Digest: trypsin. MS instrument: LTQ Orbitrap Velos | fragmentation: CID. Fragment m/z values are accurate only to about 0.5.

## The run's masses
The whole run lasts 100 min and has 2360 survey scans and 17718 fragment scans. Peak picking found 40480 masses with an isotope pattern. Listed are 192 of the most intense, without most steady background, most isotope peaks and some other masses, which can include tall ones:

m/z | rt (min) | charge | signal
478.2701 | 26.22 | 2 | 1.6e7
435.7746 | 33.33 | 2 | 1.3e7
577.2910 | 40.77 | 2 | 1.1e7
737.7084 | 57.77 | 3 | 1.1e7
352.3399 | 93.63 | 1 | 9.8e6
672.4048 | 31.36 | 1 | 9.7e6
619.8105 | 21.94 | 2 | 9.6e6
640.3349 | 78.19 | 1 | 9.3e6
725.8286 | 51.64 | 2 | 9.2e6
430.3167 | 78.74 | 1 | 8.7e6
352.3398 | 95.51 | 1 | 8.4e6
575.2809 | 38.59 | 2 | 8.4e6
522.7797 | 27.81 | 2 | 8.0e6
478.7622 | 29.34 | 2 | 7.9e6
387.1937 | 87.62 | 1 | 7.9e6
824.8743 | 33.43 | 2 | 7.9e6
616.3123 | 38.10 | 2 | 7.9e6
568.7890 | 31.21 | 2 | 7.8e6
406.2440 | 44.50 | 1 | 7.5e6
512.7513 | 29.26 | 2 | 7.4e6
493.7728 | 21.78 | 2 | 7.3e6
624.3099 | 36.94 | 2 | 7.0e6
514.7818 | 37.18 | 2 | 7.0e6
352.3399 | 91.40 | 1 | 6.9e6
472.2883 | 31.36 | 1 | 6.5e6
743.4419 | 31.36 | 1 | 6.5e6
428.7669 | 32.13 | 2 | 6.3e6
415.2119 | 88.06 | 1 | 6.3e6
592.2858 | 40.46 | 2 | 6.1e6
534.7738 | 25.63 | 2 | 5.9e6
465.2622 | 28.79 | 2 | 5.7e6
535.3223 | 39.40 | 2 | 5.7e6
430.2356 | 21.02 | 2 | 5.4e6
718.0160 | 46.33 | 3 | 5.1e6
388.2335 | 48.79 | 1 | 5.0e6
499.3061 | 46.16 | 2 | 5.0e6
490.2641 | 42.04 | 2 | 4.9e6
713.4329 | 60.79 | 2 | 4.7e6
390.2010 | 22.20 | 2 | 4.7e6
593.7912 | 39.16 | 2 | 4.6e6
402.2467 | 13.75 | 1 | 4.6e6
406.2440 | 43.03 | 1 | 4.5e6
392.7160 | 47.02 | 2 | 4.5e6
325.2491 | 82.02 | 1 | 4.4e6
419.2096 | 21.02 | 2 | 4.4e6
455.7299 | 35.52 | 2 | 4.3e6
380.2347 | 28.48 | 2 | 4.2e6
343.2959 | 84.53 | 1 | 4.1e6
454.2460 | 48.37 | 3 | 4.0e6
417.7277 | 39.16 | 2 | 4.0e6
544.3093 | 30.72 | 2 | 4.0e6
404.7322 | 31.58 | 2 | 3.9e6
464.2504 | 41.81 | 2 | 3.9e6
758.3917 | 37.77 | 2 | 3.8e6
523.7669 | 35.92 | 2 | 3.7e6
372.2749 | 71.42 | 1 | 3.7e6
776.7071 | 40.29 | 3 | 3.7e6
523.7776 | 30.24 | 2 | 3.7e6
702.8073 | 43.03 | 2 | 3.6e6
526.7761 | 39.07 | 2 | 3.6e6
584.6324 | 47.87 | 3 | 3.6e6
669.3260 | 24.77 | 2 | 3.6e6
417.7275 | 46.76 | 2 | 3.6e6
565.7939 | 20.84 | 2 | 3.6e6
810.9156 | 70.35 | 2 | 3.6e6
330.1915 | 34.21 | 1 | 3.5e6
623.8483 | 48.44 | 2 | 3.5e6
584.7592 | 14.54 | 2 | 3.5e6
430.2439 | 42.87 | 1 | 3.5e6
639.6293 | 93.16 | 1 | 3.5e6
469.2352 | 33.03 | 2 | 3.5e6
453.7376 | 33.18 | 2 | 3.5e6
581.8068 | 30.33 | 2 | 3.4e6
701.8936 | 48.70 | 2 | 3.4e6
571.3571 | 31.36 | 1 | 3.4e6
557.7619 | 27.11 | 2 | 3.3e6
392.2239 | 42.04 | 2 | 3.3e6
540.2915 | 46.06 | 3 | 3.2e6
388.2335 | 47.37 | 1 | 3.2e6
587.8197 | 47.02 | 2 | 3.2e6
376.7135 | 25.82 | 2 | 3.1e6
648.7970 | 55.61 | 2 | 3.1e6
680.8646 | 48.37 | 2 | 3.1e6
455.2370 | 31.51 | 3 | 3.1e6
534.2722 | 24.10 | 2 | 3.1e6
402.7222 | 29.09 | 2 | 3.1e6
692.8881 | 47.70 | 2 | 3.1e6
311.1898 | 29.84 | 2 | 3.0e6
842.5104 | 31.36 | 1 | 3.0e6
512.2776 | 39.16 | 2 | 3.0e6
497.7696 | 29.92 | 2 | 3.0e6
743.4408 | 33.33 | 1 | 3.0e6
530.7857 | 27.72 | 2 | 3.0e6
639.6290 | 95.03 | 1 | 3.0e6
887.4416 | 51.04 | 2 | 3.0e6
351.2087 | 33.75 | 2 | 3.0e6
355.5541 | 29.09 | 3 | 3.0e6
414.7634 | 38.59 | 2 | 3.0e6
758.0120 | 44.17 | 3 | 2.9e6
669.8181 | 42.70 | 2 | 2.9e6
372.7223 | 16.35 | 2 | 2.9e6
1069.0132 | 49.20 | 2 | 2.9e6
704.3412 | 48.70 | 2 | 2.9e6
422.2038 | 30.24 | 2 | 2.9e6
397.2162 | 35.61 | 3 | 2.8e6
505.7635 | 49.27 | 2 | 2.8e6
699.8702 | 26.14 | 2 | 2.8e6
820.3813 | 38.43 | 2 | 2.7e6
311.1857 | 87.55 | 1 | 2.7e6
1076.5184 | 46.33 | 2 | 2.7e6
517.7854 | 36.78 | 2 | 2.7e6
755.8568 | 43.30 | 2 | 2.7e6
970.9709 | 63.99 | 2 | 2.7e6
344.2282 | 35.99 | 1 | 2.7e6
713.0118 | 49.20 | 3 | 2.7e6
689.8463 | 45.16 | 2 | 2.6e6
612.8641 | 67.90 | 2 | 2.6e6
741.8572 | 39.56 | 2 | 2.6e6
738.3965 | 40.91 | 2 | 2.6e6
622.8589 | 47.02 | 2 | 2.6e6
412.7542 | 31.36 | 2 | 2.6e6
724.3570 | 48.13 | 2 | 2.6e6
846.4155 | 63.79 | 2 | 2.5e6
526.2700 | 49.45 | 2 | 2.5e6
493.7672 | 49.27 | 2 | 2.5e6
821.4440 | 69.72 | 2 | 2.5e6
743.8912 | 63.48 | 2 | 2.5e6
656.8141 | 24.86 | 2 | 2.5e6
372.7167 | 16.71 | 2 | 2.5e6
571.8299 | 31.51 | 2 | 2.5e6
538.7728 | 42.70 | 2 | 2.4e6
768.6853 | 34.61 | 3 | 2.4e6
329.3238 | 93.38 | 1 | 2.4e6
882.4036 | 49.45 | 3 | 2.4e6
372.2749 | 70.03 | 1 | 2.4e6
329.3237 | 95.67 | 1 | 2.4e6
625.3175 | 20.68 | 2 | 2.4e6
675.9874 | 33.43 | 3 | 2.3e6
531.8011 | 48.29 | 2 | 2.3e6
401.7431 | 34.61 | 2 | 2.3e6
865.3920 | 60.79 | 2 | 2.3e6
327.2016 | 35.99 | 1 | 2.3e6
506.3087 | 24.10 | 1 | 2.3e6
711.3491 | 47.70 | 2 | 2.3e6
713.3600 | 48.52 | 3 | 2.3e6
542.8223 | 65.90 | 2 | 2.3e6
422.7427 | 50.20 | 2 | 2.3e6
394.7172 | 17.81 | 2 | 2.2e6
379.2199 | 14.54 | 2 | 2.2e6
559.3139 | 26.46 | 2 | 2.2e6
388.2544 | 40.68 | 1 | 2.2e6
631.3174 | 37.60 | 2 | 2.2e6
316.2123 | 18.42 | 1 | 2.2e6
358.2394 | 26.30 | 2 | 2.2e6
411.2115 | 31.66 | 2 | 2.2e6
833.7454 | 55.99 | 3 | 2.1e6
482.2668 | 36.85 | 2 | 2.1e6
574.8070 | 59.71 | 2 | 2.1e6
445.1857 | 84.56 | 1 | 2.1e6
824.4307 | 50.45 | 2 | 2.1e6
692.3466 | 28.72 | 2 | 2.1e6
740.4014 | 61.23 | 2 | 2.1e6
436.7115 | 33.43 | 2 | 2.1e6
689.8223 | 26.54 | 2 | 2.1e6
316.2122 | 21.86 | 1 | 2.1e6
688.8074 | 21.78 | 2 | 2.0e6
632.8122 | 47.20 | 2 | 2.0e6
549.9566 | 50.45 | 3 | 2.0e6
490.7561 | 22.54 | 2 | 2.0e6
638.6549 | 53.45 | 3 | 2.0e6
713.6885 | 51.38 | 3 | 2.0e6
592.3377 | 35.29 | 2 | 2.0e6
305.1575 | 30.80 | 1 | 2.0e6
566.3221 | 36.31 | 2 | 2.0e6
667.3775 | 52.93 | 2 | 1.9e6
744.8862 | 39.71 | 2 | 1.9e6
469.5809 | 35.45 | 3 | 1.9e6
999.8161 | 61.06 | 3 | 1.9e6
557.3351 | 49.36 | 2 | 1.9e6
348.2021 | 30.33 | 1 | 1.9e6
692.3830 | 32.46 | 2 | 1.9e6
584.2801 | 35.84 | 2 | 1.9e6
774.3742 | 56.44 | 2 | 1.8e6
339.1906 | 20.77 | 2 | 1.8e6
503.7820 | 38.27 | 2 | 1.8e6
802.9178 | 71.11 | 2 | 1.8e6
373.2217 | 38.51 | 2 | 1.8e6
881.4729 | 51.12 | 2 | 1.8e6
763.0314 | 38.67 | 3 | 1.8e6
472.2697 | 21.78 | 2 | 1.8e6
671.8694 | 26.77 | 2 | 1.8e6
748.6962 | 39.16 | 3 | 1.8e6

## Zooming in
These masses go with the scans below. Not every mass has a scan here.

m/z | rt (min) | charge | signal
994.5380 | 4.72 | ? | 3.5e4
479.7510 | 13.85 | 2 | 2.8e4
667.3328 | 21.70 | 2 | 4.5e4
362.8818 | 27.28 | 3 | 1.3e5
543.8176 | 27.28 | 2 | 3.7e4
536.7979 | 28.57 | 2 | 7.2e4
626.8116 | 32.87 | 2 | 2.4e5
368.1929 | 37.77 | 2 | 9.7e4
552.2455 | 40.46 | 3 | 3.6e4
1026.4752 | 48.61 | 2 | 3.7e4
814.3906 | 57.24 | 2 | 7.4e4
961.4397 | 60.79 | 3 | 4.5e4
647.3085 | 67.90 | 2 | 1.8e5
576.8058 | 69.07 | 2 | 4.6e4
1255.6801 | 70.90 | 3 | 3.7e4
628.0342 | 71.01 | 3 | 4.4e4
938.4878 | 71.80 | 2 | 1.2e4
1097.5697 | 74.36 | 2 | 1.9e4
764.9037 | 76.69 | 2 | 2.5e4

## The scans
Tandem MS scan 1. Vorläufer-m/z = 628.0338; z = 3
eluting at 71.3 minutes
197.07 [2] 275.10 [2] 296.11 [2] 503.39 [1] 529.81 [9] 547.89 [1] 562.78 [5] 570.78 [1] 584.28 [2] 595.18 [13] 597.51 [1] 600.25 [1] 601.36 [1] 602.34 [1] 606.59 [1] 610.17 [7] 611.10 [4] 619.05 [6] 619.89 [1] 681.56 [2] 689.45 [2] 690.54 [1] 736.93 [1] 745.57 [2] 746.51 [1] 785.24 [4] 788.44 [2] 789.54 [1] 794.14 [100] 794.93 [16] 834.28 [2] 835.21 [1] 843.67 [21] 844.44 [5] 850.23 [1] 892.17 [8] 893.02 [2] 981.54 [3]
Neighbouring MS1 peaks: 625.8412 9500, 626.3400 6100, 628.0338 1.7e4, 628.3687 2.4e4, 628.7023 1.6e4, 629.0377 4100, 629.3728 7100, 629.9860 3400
Candidate peptides:
1. VPVPTGSLTELVSVLDKK: 0.99
Fragment ions:
197.07 [2][b_2] 275.10 [2][y_2] 296.11 [2][b_3] 503.39 [1][?] 529.81 [9][y_15^3+] 547.89 [1][?] 562.78 [5][y_16^3+] 570.78 [1][?] 584.28 [2][?] 595.18 [13][y_17^3+] 597.51 [1][?] 600.25 [1][?] 601.36 [1][?] 602.34 [1][?] 606.59 [1][?] 610.17 [7][?] 611.10 [4][?] 619.05 [6][?] 619.89 [1][?] 681.56 [2][?] 689.45 [2][y_6] 690.54 [1][y_6 iso1] 736.93 [1][?] 745.57 [2][?] 746.51 [1][?] 785.24 [4][?] 788.44 [2][?] 789.54 [1][?] 794.14 [100][y_15^2+] 794.93 [16][?] 834.28 [2][?] 835.21 [1][?] 843.67 [21][y_16^2+] 844.44 [5][?] 850.23 [1][?] 892.17 [8][y_17^2+] 893.02 [2][?] 981.54 [3][b_10]

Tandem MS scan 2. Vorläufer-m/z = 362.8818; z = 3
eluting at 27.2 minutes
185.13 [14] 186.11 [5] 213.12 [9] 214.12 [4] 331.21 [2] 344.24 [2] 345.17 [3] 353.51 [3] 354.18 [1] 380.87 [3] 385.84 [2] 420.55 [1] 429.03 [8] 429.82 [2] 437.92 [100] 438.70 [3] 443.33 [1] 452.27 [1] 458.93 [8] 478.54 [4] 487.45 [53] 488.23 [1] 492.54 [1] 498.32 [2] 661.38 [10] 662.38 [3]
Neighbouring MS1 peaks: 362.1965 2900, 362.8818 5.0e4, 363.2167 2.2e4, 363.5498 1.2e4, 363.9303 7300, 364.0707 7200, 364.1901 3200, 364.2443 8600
Candidate peptides:
1. IVNVYHTLK: 0.99
Fragment ions:
185.13 [14][a_2] 186.11 [5][?] 213.12 [9][b_2] 214.12 [4][?] 331.21 [2][?] 344.24 [2][?] 345.17 [3][?] 353.51 [3][?] 354.18 [1][?] 380.87 [3][y_6^2+] 385.84 [2][?] 420.55 [1][?] 429.03 [8][y_7-H2O^2+] 429.82 [2][?] 437.92 [100][y_7^2+] 438.70 [3][?] 443.33 [1][?] 452.27 [1][?] 458.93 [8][?] 478.54 [4][?] 487.45 [53][y_8^2+] 488.23 [1][?] 492.54 [1][?] 498.32 [2][y_4] 661.38 [10][y_5] 662.38 [3][y_5 iso1]

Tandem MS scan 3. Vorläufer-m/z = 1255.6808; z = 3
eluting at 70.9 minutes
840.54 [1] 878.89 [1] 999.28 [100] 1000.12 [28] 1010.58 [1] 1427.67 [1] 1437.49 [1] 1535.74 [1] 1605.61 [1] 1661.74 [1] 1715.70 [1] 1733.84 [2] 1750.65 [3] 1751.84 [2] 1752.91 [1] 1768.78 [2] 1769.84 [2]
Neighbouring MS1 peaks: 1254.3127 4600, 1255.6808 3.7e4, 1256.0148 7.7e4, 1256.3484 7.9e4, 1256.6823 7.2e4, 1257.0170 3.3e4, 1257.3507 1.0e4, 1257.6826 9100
Candidate peptides:
1. M[+15.9949]RALFSGEPSMTLKVVPFLLLGAEYGHLITIWR as its M+3 isotope: 0.45
2. MRALFSGEPSM[+15.9949]TLKVVPFLLLGAEYGHLITIWR as its M+3 isotope: 0.15
3. none of these: 0.40
Localization is not certain.
Fragment ions, taking the likeliest candidate: no assignments

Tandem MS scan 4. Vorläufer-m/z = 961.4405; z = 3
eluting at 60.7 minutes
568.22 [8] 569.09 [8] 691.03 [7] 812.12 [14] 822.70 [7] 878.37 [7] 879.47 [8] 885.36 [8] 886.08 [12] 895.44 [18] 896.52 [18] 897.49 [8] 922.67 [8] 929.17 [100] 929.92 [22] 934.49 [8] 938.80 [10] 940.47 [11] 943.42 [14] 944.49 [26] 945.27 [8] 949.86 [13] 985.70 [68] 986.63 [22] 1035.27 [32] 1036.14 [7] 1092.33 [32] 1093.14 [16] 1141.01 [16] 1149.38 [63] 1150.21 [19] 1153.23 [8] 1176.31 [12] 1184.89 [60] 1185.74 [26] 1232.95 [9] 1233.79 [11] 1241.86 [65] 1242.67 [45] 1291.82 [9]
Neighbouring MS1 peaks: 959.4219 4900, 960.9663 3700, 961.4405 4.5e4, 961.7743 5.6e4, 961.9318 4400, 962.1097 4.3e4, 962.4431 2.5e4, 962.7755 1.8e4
Candidate peptides:
1. EGDVNANNVLSM[+15.9949]NQEDVDTFRELEK: 0.99
Fragment ions:
568.22 [8][b_6-H2O] 569.09 [8][?] 691.03 [7][y_11^2+] 812.12 [14][y_13^2+] 822.70 [7][?] 878.37 [7][?] 879.47 [8][?] 885.36 [8][?] 886.08 [12][?] 895.44 [18][b_9-H2O] 896.52 [18][?] 897.49 [8][?] 922.67 [8][y_7] 929.17 [100][y_15^2+] 929.92 [22][?] 934.49 [8][?] 938.80 [10][?] 940.47 [11][?] 943.42 [14][?] 944.49 [26][?] 945.27 [8][?] 949.86 [13][?] 985.70 [68][y_16^2+] 986.63 [22][?] 1035.27 [32][y_17^2+] 1036.14 [7][?] 1092.33 [32][y_18^2+] 1093.14 [16][?] 1141.01 [16][?] 1149.38 [63][y_19^2+] 1150.21 [19][?] 1153.23 [8][?] 1176.31 [12][?] 1184.89 [60][y_20^2+] 1185.74 [26][?] 1232.95 [9][?] 1233.79 [11][?] 1241.86 [65][y_21^2+] 1242.67 [45][?] 1291.82 [9][?]

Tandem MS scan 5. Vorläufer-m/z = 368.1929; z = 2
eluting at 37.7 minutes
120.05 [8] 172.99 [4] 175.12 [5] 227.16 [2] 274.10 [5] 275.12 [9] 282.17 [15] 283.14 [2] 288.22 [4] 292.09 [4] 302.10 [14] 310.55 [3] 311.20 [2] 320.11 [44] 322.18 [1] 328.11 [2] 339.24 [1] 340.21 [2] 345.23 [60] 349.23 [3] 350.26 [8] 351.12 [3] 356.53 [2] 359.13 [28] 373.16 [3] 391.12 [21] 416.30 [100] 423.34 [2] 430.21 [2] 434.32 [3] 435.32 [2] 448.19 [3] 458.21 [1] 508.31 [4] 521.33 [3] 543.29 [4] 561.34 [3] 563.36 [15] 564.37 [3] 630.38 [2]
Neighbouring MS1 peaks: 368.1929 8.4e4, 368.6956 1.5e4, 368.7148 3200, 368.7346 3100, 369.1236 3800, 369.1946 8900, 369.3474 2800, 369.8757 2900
Candidate peptides:
1. DGFAGLR: 0.99
Fragment ions:
120.05 [8][imm(F)] 172.99 [4][b_2] 175.12 [5][y_1] 227.16 [2][?] 274.10 [5][?] 275.12 [9][?] 282.17 [15][y_5^2+] 283.14 [2][?] 288.22 [4][y_2] 292.09 [4][a_3] 302.10 [14][b_3-H2O] 310.55 [3][?] 311.20 [2][?] 320.11 [44][b_3] 322.18 [1][?] 328.11 [2][?] 339.24 [1][?] 340.21 [2][?] 345.23 [60][y_3] 349.23 [3][?] 350.26 [8][?] 351.12 [3][?] 356.53 [2][?] 359.13 [28][parent-H2O^2+] 373.16 [3][b_4-H2O] 391.12 [21][b_4] 416.30 [100][y_4] 423.34 [2][?] 430.21 [2][b_5-H2O] 434.32 [3][?] 435.32 [2][?] 448.19 [3][b_5] 458.21 [1][?] 508.31 [4][?] 521.33 [3][?] 543.29 [4][b_6-H2O] 561.34 [3][b_6] 563.36 [15][y_5] 564.37 [3][y_5 iso1] 630.38 [2][?]

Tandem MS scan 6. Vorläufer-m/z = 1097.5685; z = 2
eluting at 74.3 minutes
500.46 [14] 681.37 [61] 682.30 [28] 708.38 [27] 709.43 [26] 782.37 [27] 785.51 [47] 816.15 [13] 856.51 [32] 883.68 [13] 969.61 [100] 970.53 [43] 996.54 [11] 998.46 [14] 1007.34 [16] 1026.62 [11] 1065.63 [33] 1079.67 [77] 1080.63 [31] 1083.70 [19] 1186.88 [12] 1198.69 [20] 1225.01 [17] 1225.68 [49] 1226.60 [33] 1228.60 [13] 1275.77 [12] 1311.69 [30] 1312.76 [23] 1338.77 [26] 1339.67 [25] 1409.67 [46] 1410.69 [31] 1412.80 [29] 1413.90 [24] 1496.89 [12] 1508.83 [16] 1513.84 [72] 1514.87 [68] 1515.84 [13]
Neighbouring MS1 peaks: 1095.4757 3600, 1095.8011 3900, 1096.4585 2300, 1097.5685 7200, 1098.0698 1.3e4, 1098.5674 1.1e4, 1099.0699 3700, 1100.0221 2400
Candidate peptides:
1. TKDIEVVAINDLTTPAM[+15.9949]LAY: 0.98
Fragment ions:
500.46 [14][?] 681.37 [61][y_6] 682.30 [28][y_6 iso1] 708.38 [27][?] 709.43 [26][?] 782.37 [27][y_7] 785.51 [47][b_7] 816.15 [13][?] 856.51 [32][b_8] 883.68 [13][?] 969.61 [100][b_9] 970.53 [43][b_9 iso1] 996.54 [11][y_9] 998.46 [14][?] 1007.34 [16][b_19^2+] 1026.62 [11][?] 1065.63 [33][b_10-H2O] 1079.67 [77][?] 1080.63 [31][?] 1083.70 [19][b_10] 1186.88 [12][?] 1198.69 [20][b_11] 1225.01 [17][?] 1225.68 [49][y_11] 1226.60 [33][y_11 iso1] 1228.60 [13][?] 1275.77 [12][?] 1311.69 [30][b_12] 1312.76 [23][b_12 iso1] 1338.77 [26][y_12] 1339.67 [25][y_12 iso1] 1409.67 [46][y_13] 1410.69 [31][y_13 iso1] 1412.80 [29][b_13] 1413.90 [24][b_13 iso1] 1496.89 [12][b_14-NH3] 1508.83 [16][y_14] 1513.84 [72][b_14] 1514.87 [68][b_14 iso1] 1515.84 [13][?]

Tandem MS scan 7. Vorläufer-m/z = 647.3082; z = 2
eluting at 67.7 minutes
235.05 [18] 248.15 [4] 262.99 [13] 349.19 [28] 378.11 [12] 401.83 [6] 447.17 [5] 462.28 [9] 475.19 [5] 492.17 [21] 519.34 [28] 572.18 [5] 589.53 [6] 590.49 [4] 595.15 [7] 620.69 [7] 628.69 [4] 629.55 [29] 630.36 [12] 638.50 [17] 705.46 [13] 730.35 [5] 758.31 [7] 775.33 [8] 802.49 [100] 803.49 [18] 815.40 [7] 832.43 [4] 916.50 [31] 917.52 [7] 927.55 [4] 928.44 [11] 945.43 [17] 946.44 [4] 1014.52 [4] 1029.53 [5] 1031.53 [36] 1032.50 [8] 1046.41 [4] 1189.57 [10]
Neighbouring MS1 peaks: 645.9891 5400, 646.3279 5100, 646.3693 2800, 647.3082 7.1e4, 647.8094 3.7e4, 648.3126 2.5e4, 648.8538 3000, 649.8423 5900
Candidate peptides:
1. DFDNPWGLTTK: 0.99
Fragment ions:
235.05 [18][a_2] 248.15 [4][y_2] 262.99 [13][b_2] 349.19 [28][y_3] 378.11 [12][b_3] 401.83 [6][y_7^2+] 447.17 [5][?] 462.28 [9][y_4] 475.19 [5][b_4-NH3] 492.17 [21][b_4] 519.34 [28][y_5] 572.18 [5][b_5-NH3] 589.53 [6][?] 590.49 [4][?] 595.15 [7][?] 620.69 [7][?] 628.69 [4][?] 629.55 [29][?] 630.36 [12][?] 638.50 [17][parent-H2O^2+] 705.46 [13][y_6] 730.35 [5][?] 758.31 [7][b_6-NH3] 775.33 [8][b_6] 802.49 [100][y_7] 803.49 [18][y_7 iso1] 815.40 [7][b_7-NH3] 832.43 [4][b_7] 916.50 [31][y_8] 917.52 [7][?] 927.55 [4][b_8-H2O] 928.44 [11][b_8-NH3] 945.43 [17][b_8] 946.44 [4][b_8 iso1] 1014.52 [4][y_9-NH3] 1029.53 [5][b_9-NH3] 1031.53 [36][y_9] 1032.50 [8][y_9 iso1] 1046.41 [4][b_9] 1189.57 [10][?]

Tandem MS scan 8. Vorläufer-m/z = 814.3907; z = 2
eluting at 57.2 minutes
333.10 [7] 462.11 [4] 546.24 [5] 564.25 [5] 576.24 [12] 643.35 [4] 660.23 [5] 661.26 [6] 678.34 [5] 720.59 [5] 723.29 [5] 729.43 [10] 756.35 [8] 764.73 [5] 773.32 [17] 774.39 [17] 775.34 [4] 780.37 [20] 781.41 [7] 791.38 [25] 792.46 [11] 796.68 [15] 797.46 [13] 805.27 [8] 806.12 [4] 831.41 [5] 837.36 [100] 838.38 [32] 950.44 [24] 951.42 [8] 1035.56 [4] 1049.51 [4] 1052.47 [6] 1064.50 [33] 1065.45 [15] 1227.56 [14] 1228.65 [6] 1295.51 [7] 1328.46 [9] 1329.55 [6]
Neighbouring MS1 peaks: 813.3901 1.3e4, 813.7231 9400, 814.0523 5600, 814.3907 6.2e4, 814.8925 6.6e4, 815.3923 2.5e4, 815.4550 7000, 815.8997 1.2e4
Candidate peptides:
1. VAETYNIGGFNEWK: 0.99
Fragment ions:
333.10 [7][y_2] 462.11 [4][y_3] 546.24 [5][b_5-H2O] 564.25 [5][b_5] 576.24 [12][y_4] 643.35 [4][?] 660.23 [5][b_6-H2O] 661.26 [6][b_6-NH3] 678.34 [5][b_6] 720.59 [5][?] 723.29 [5][y_5] 729.43 [10][y_12^2+] 756.35 [8][?] 764.73 [5][y_13^2+] 773.32 [17][b_7-H2O] 774.39 [17][?] 775.34 [4][?] 780.37 [20][y_6] 781.41 [7][y_6 iso1] 791.38 [25][b_7] 792.46 [11][b_7 iso1] 796.68 [15][?] 797.46 [13][?] 805.27 [8][parent-H2O^2+] 806.12 [4][?] 831.41 [5][b_8-NH3] 837.36 [100][y_7] 838.38 [32][y_7 iso1] 950.44 [24][y_8] 951.42 [8][y_8 iso1] 1035.56 [4][b_10-NH3] 1049.51 [4][?] 1052.47 [6][b_10] 1064.50 [33][y_9] 1065.45 [15][y_9 iso1] 1227.56 [14][y_10] 1228.65 [6][y_10 iso1] 1295.51 [7][b_12] 1328.46 [9][y_11] 1329.55 [6][y_11 iso1]

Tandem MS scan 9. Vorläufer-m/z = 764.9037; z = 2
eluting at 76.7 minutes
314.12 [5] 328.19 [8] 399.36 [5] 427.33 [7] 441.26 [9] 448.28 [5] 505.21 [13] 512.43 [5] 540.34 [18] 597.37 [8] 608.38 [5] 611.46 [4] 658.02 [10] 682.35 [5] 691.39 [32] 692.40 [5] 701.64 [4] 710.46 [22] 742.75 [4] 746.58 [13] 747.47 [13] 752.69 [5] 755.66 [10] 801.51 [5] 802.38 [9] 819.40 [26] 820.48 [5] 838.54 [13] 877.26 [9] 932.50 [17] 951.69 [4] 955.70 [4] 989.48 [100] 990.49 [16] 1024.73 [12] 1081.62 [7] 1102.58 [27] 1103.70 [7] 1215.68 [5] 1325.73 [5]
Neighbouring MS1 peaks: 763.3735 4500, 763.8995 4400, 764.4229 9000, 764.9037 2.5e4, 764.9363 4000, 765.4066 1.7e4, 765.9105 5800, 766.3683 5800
Candidate peptides:
1. VDVLLGLQWGDEGK: 0.99
Fragment ions:
314.12 [5][b_3] 328.19 [8][?] 399.36 [5][a_4] 427.33 [7][b_4] 441.26 [9][?] 448.28 [5][y_4] 505.21 [13][y_5] 512.43 [5][a_5] 540.34 [18][b_5] 597.37 [8][b_6] 608.38 [5][y_11^2+] 611.46 [4][?] 658.02 [10][y_12^2+] 682.35 [5][?] 691.39 [32][y_6] 692.40 [5][?] 701.64 [4][?] 710.46 [22][b_7] 742.75 [4][?] 746.58 [13][?] 747.47 [13][?] 752.69 [5][?] 755.66 [10][?] 801.51 [5][y_7-H2O] 802.38 [9][y_7-NH3] 819.40 [26][y_7] 820.48 [5][?] 838.54 [13][b_8] 877.26 [9][?] 932.50 [17][y_8] 951.69 [4][?] 955.70 [4][?] 989.48 [100][y_9] 990.49 [16][y_9 iso1] 1024.73 [12][b_9] 1081.62 [7][b_10] 1102.58 [27][y_10] 1103.70 [7][y_10 iso1] 1215.68 [5][y_11] 1325.73 [5][b_12]

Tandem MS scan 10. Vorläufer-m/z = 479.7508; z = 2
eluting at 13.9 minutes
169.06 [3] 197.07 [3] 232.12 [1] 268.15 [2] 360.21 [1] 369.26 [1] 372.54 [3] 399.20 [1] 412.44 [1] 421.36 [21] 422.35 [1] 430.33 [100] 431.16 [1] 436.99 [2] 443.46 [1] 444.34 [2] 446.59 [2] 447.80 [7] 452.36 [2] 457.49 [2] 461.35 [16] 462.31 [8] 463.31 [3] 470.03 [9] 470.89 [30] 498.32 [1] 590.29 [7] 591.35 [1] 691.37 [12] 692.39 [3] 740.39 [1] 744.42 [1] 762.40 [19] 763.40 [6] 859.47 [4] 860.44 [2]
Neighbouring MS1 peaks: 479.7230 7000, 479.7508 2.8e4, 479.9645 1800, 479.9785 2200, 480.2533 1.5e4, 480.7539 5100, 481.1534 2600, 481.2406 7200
Candidate peptides:
1. VPATETQGR: 0.99
Fragment ions:
169.06 [3][a_2] 197.07 [3][b_2] 232.12 [1][y_2] 268.15 [2][?] 360.21 [1][y_3] 369.26 [1][b_4] 372.54 [3][?] 399.20 [1][?] 412.44 [1][?] 421.36 [21][y_8-H2O^2+] 422.35 [1][?] 430.33 [100][y_8^2+] 431.16 [1][?] 436.99 [2][?] 443.46 [1][?] 444.34 [2][?] 446.59 [2][?] 447.80 [7][?] 452.36 [2][?] 457.49 [2][?] 461.35 [16][y_4] 462.31 [8][?] 463.31 [3][?] 470.03 [9][?] 470.89 [30][parent-H2O^2+] 498.32 [1][b_5] 590.29 [7][y_5] 591.35 [1][y_5 iso1] 691.37 [12][y_6] 692.39 [3][y_6 iso1] 740.39 [1][?] 744.42 [1][?] 762.40 [19][y_7] 763.40 [6][y_7 iso1] 859.47 [4][y_8] 860.44 [2][y_8 iso1]

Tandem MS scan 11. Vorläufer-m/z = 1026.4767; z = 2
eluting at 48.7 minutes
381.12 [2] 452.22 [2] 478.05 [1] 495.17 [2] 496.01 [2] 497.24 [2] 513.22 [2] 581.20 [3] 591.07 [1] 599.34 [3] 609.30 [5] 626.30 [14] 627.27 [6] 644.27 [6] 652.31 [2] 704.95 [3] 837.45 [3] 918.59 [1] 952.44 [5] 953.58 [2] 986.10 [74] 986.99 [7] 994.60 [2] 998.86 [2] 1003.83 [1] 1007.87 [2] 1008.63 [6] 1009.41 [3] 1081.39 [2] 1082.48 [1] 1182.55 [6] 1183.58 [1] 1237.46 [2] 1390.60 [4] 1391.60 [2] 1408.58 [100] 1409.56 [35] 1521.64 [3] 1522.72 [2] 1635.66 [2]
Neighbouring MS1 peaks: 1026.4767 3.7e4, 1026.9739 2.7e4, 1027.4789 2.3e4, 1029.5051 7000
Candidate peptides:
1. ESISNIPETEN[+0.9840]GQAEAFSK: 0.98
Fragment ions:
381.12 [2][y_3] 452.22 [2][y_4] 478.05 [1][?] 495.17 [2][?] 496.01 [2][?] 497.24 [2][?] 513.22 [2][b_5-H2O] 581.20 [3][y_5] 591.07 [1][?] 599.34 [3][?] 609.30 [5][?] 626.30 [14][b_6-H2O] 627.27 [6][?] 644.27 [6][b_6] 652.31 [2][y_6] 704.95 [3][y_13^2+] 837.45 [3][y_8] 918.59 [1][?] 952.44 [5][y_9] 953.58 [2][y_9 iso1] 986.10 [74][?] 986.99 [7][?] 994.60 [2][?] 998.86 [2][?] 1003.83 [1][?] 1007.87 [2][?] 1008.63 [6][?] 1009.41 [3][?] 1081.39 [2][?] 1082.48 [1][?] 1182.55 [6][y_11] 1183.58 [1][y_11 iso1] 1237.46 [2][?] 1390.60 [4][y_13-H2O] 1391.60 [2][?] 1408.58 [100][y_13] 1409.56 [35][y_13 iso1] 1521.64 [3][y_14] 1522.72 [2][y_14 iso1] 1635.66 [2][?]

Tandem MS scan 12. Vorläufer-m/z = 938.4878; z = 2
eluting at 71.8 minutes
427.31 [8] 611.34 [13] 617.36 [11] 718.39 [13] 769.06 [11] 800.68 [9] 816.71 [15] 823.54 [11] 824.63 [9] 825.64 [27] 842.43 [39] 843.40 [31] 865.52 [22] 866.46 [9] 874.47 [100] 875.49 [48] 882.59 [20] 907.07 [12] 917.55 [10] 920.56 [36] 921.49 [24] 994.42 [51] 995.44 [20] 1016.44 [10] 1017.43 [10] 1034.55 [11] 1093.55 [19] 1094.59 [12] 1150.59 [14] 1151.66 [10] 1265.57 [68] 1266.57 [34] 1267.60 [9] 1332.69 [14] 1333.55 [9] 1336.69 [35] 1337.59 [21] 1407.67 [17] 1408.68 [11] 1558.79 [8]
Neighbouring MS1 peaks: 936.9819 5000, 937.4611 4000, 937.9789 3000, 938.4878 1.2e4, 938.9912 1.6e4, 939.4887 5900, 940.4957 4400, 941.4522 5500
Candidate peptides:
1. LIIEAAN[+0.9840]GVEFTDAINGK: 0.98
Fragment ions:
427.31 [8][?] 611.34 [13][b_6] 617.36 [11][y_6] 718.39 [13][y_7] 769.06 [11][y_15^2+] 800.68 [9][?] 816.71 [15][?] 823.54 [11][?] 824.63 [9][?] 825.64 [27][y_16^2+] 842.43 [39][?] 843.40 [31][?] 865.52 [22][y_8 or b_9-NH3] 866.46 [9][?] 874.47 [100][?] 875.49 [48][?] 882.59 [20][b_9] 907.07 [12][?] 917.55 [10][?] 920.56 [36][?] 921.49 [24][?] 994.42 [51][y_9] 995.44 [20][y_9 iso1] 1016.44 [10][?] 1017.43 [10][?] 1034.55 [11][?] 1093.55 [19][y_10] 1094.59 [12][y_10 iso1] 1150.59 [14][y_11] 1151.66 [10][y_11 iso1] 1265.57 [68][y_12] 1266.57 [34][y_12 iso1] 1267.60 [9][?] 1332.69 [14][?] 1333.55 [9][?] 1336.69 [35][y_13] 1337.59 [21][y_13 iso1] 1407.67 [17][y_14] 1408.68 [11][y_14 iso1] 1558.79 [8][b_15]

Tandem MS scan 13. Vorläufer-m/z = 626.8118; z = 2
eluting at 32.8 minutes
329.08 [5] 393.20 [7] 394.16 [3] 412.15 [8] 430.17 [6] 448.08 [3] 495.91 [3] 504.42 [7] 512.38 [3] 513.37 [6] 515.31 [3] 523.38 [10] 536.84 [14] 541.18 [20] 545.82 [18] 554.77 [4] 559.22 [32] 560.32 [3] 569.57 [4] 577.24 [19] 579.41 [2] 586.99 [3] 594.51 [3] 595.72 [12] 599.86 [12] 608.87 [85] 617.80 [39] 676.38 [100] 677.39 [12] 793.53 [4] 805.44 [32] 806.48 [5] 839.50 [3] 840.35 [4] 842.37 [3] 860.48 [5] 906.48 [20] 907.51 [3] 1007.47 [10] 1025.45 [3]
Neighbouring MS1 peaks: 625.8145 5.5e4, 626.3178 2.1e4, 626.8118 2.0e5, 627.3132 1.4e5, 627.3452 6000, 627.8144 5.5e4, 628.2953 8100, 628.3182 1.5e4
Candidate peptides:
1. SGTTTEPSVAFR: 0.99
Fragment ions:
329.08 [5][b_4-H2O] 393.20 [7][y_3] 394.16 [3][?] 412.15 [8][?] 430.17 [6][b_5-H2O] 448.08 [3][b_5] 495.91 [3][?] 504.42 [7][y_9^2+] 512.38 [3][?] 513.37 [6][?] 515.31 [3][?] 523.38 [10][?] 536.84 [14][?] 541.18 [20][?] 545.82 [18][y_10-H2O^2+] 554.77 [4][y_10^2+] 559.22 [32][b_6-H2O] 560.32 [3][b_6-H2O iso1] 569.57 [4][?] 577.24 [19][b_6] 579.41 [2][y_5] 586.99 [3][?] 594.51 [3][?] 595.72 [12][?] 599.86 [12][?] 608.87 [85][?] 617.80 [39][parent-H2O^2+] 676.38 [100][y_6] 677.39 [12][y_6 iso1] 793.53 [4][?] 805.44 [32][y_7] 806.48 [5][y_7 iso1] 839.50 [3][?] 840.35 [4][?] 842.37 [3][b_9-H2O] 860.48 [5][b_9] 906.48 [20][y_8] 907.51 [3][y_8 iso1] 1007.47 [10][y_9] 1025.45 [3][?]

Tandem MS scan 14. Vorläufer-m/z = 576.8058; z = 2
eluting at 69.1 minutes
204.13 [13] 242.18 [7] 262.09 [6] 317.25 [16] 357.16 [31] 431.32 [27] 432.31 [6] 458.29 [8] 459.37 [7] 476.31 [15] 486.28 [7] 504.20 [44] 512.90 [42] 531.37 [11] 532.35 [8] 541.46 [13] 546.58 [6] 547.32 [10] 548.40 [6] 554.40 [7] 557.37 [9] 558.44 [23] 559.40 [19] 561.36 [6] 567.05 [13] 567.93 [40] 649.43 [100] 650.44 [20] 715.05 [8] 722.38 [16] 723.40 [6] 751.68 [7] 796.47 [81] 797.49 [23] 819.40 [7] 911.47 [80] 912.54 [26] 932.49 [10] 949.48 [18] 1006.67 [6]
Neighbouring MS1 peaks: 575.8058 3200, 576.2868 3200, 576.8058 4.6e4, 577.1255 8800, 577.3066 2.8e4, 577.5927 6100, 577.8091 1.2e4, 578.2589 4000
Candidate peptides: no confident match

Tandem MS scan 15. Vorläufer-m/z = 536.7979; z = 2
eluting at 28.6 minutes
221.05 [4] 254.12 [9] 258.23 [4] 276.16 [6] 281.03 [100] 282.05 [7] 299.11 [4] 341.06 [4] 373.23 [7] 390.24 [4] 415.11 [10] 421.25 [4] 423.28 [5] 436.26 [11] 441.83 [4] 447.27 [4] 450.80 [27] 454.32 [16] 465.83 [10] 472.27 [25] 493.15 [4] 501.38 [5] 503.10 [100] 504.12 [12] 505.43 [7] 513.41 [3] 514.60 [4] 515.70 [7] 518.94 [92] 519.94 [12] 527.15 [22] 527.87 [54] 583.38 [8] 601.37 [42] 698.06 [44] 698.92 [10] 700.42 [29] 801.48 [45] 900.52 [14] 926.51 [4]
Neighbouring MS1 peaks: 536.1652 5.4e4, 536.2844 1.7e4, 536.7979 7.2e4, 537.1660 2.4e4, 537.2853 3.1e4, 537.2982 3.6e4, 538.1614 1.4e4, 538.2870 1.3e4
Candidate peptides:
1. ATVTVEPEVK: 0.99
Fragment ions:
221.05 [4][?] 254.12 [9][b_3-H2O] 258.23 [4][?] 276.16 [6][?] 281.03 [100][?] 282.05 [7][?] 299.11 [4][?] 341.06 [4][?] 373.23 [7][b_4] 390.24 [4][?] 415.11 [10][?] 421.25 [4][?] 423.28 [5][?] 436.26 [11][?] 441.83 [4][y_8-H2O^2+] 447.27 [4][?] 450.80 [27][y_8^2+] 454.32 [16][b_5-H2O or y_4-H2O] 465.83 [10][?] 472.27 [25][y_4 or b_5] 493.15 [4][?] 501.38 [5][y_9^2+] 503.10 [100][?] 504.12 [12][?] 505.43 [7][?] 513.41 [3][?] 514.60 [4][?] 515.70 [7][?] 518.94 [92][?] 519.94 [12][?] 527.15 [22][?] 527.87 [54][parent-H2O^2+] 583.38 [8][b_6-H2O or y_5-H2O] 601.37 [42][y_5] 698.06 [44][?] 698.92 [10][?] 700.42 [29][y_6] 801.48 [45][y_7] 900.52 [14][y_8] 926.51 [4][b_9]

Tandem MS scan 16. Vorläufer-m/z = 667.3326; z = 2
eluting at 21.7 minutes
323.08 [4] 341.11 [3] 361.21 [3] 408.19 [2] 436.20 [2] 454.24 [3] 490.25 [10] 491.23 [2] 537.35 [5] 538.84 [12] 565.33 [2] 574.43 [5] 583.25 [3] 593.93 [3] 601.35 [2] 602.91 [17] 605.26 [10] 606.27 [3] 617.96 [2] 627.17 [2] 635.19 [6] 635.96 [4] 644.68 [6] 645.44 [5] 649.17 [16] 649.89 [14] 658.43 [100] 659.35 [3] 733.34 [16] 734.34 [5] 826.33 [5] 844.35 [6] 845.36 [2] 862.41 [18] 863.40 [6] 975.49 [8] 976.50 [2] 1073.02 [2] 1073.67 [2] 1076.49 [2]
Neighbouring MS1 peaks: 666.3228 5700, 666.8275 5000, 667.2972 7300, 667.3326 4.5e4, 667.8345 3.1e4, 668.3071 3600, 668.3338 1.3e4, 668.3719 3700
Candidate peptides:
1. EGATLEKDEVSR: 0.50
2. EGATIEKDEVSR: 0.50
I/L variants: identical fragment masses.
Fragment ions, taking the likeliest candidate:
323.08 [4][?] 341.11 [3][b_4-H2O] 361.21 [3][y_3] 408.19 [2][?] 436.20 [2][?] 454.24 [3][b_5-H2O] 490.25 [10][y_4] 491.23 [2][y_4 iso1] 537.35 [5][?] 538.84 [12][y_9^2+] 565.33 [2][y_10-H2O^2+] 574.43 [5][y_10^2+] 583.25 [3][b_6-H2O] 593.93 [3][?] 601.35 [2][b_6] 602.91 [17][y_11^2+] 605.26 [10][y_5] 606.27 [3][y_5 iso1] 617.96 [2][?] 627.17 [2][?] 635.19 [6][?] 635.96 [4][?] 644.68 [6][?] 645.44 [5][?] 649.17 [16][?] 649.89 [14][?] 658.43 [100][parent-H2O^2+] 659.35 [3][?] 733.34 [16][y_6] 734.34 [5][y_6 iso1] 826.33 [5][b_8-H2O] 844.35 [6][?] 845.36 [2][?] 862.41 [18][y_7] 863.40 [6][y_7 iso1] 975.49 [8][y_8] 976.50 [2][y_8 iso1] 1073.02 [2][?] 1073.67 [2][?] 1076.49 [2][y_9]

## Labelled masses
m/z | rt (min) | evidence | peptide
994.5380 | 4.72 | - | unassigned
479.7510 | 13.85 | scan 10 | VPATETQGR
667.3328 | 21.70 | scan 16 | EGATLEKDEVSR (I or L uncertain)
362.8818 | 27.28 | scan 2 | IVNVYHTLK
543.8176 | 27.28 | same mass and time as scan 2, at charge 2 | IVNVYHTLK
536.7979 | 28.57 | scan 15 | ATVTVEPEVK
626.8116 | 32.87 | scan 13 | SGTTTEPSVAFR
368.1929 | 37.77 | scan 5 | DGFAGLR
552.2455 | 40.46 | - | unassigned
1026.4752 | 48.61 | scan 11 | ESISNIPETEN[+0.9840]GQAEAFSK
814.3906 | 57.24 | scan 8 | VAETYNIGGFNEWK
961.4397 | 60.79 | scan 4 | EGDVNANNVLSM[+15.9949]NQEDVDTFRELEK
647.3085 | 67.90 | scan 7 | DFDNPWGLTTK
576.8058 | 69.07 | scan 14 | unassigned
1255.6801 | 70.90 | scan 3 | M[+15.9949]RALFSGEPSMTLKVVPFLLLGAEYGHLITIWR as its M+3 isotope (only a guess)
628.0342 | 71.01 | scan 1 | VPVPTGSLTELVSVLDKK
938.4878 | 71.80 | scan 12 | LIIEAAN[+0.9840]GVEFTDAINGK
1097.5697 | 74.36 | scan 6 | TKDIEVVAINDLTTPAM[+15.9949]LAY
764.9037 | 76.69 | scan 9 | VDVLLGLQWGDEGK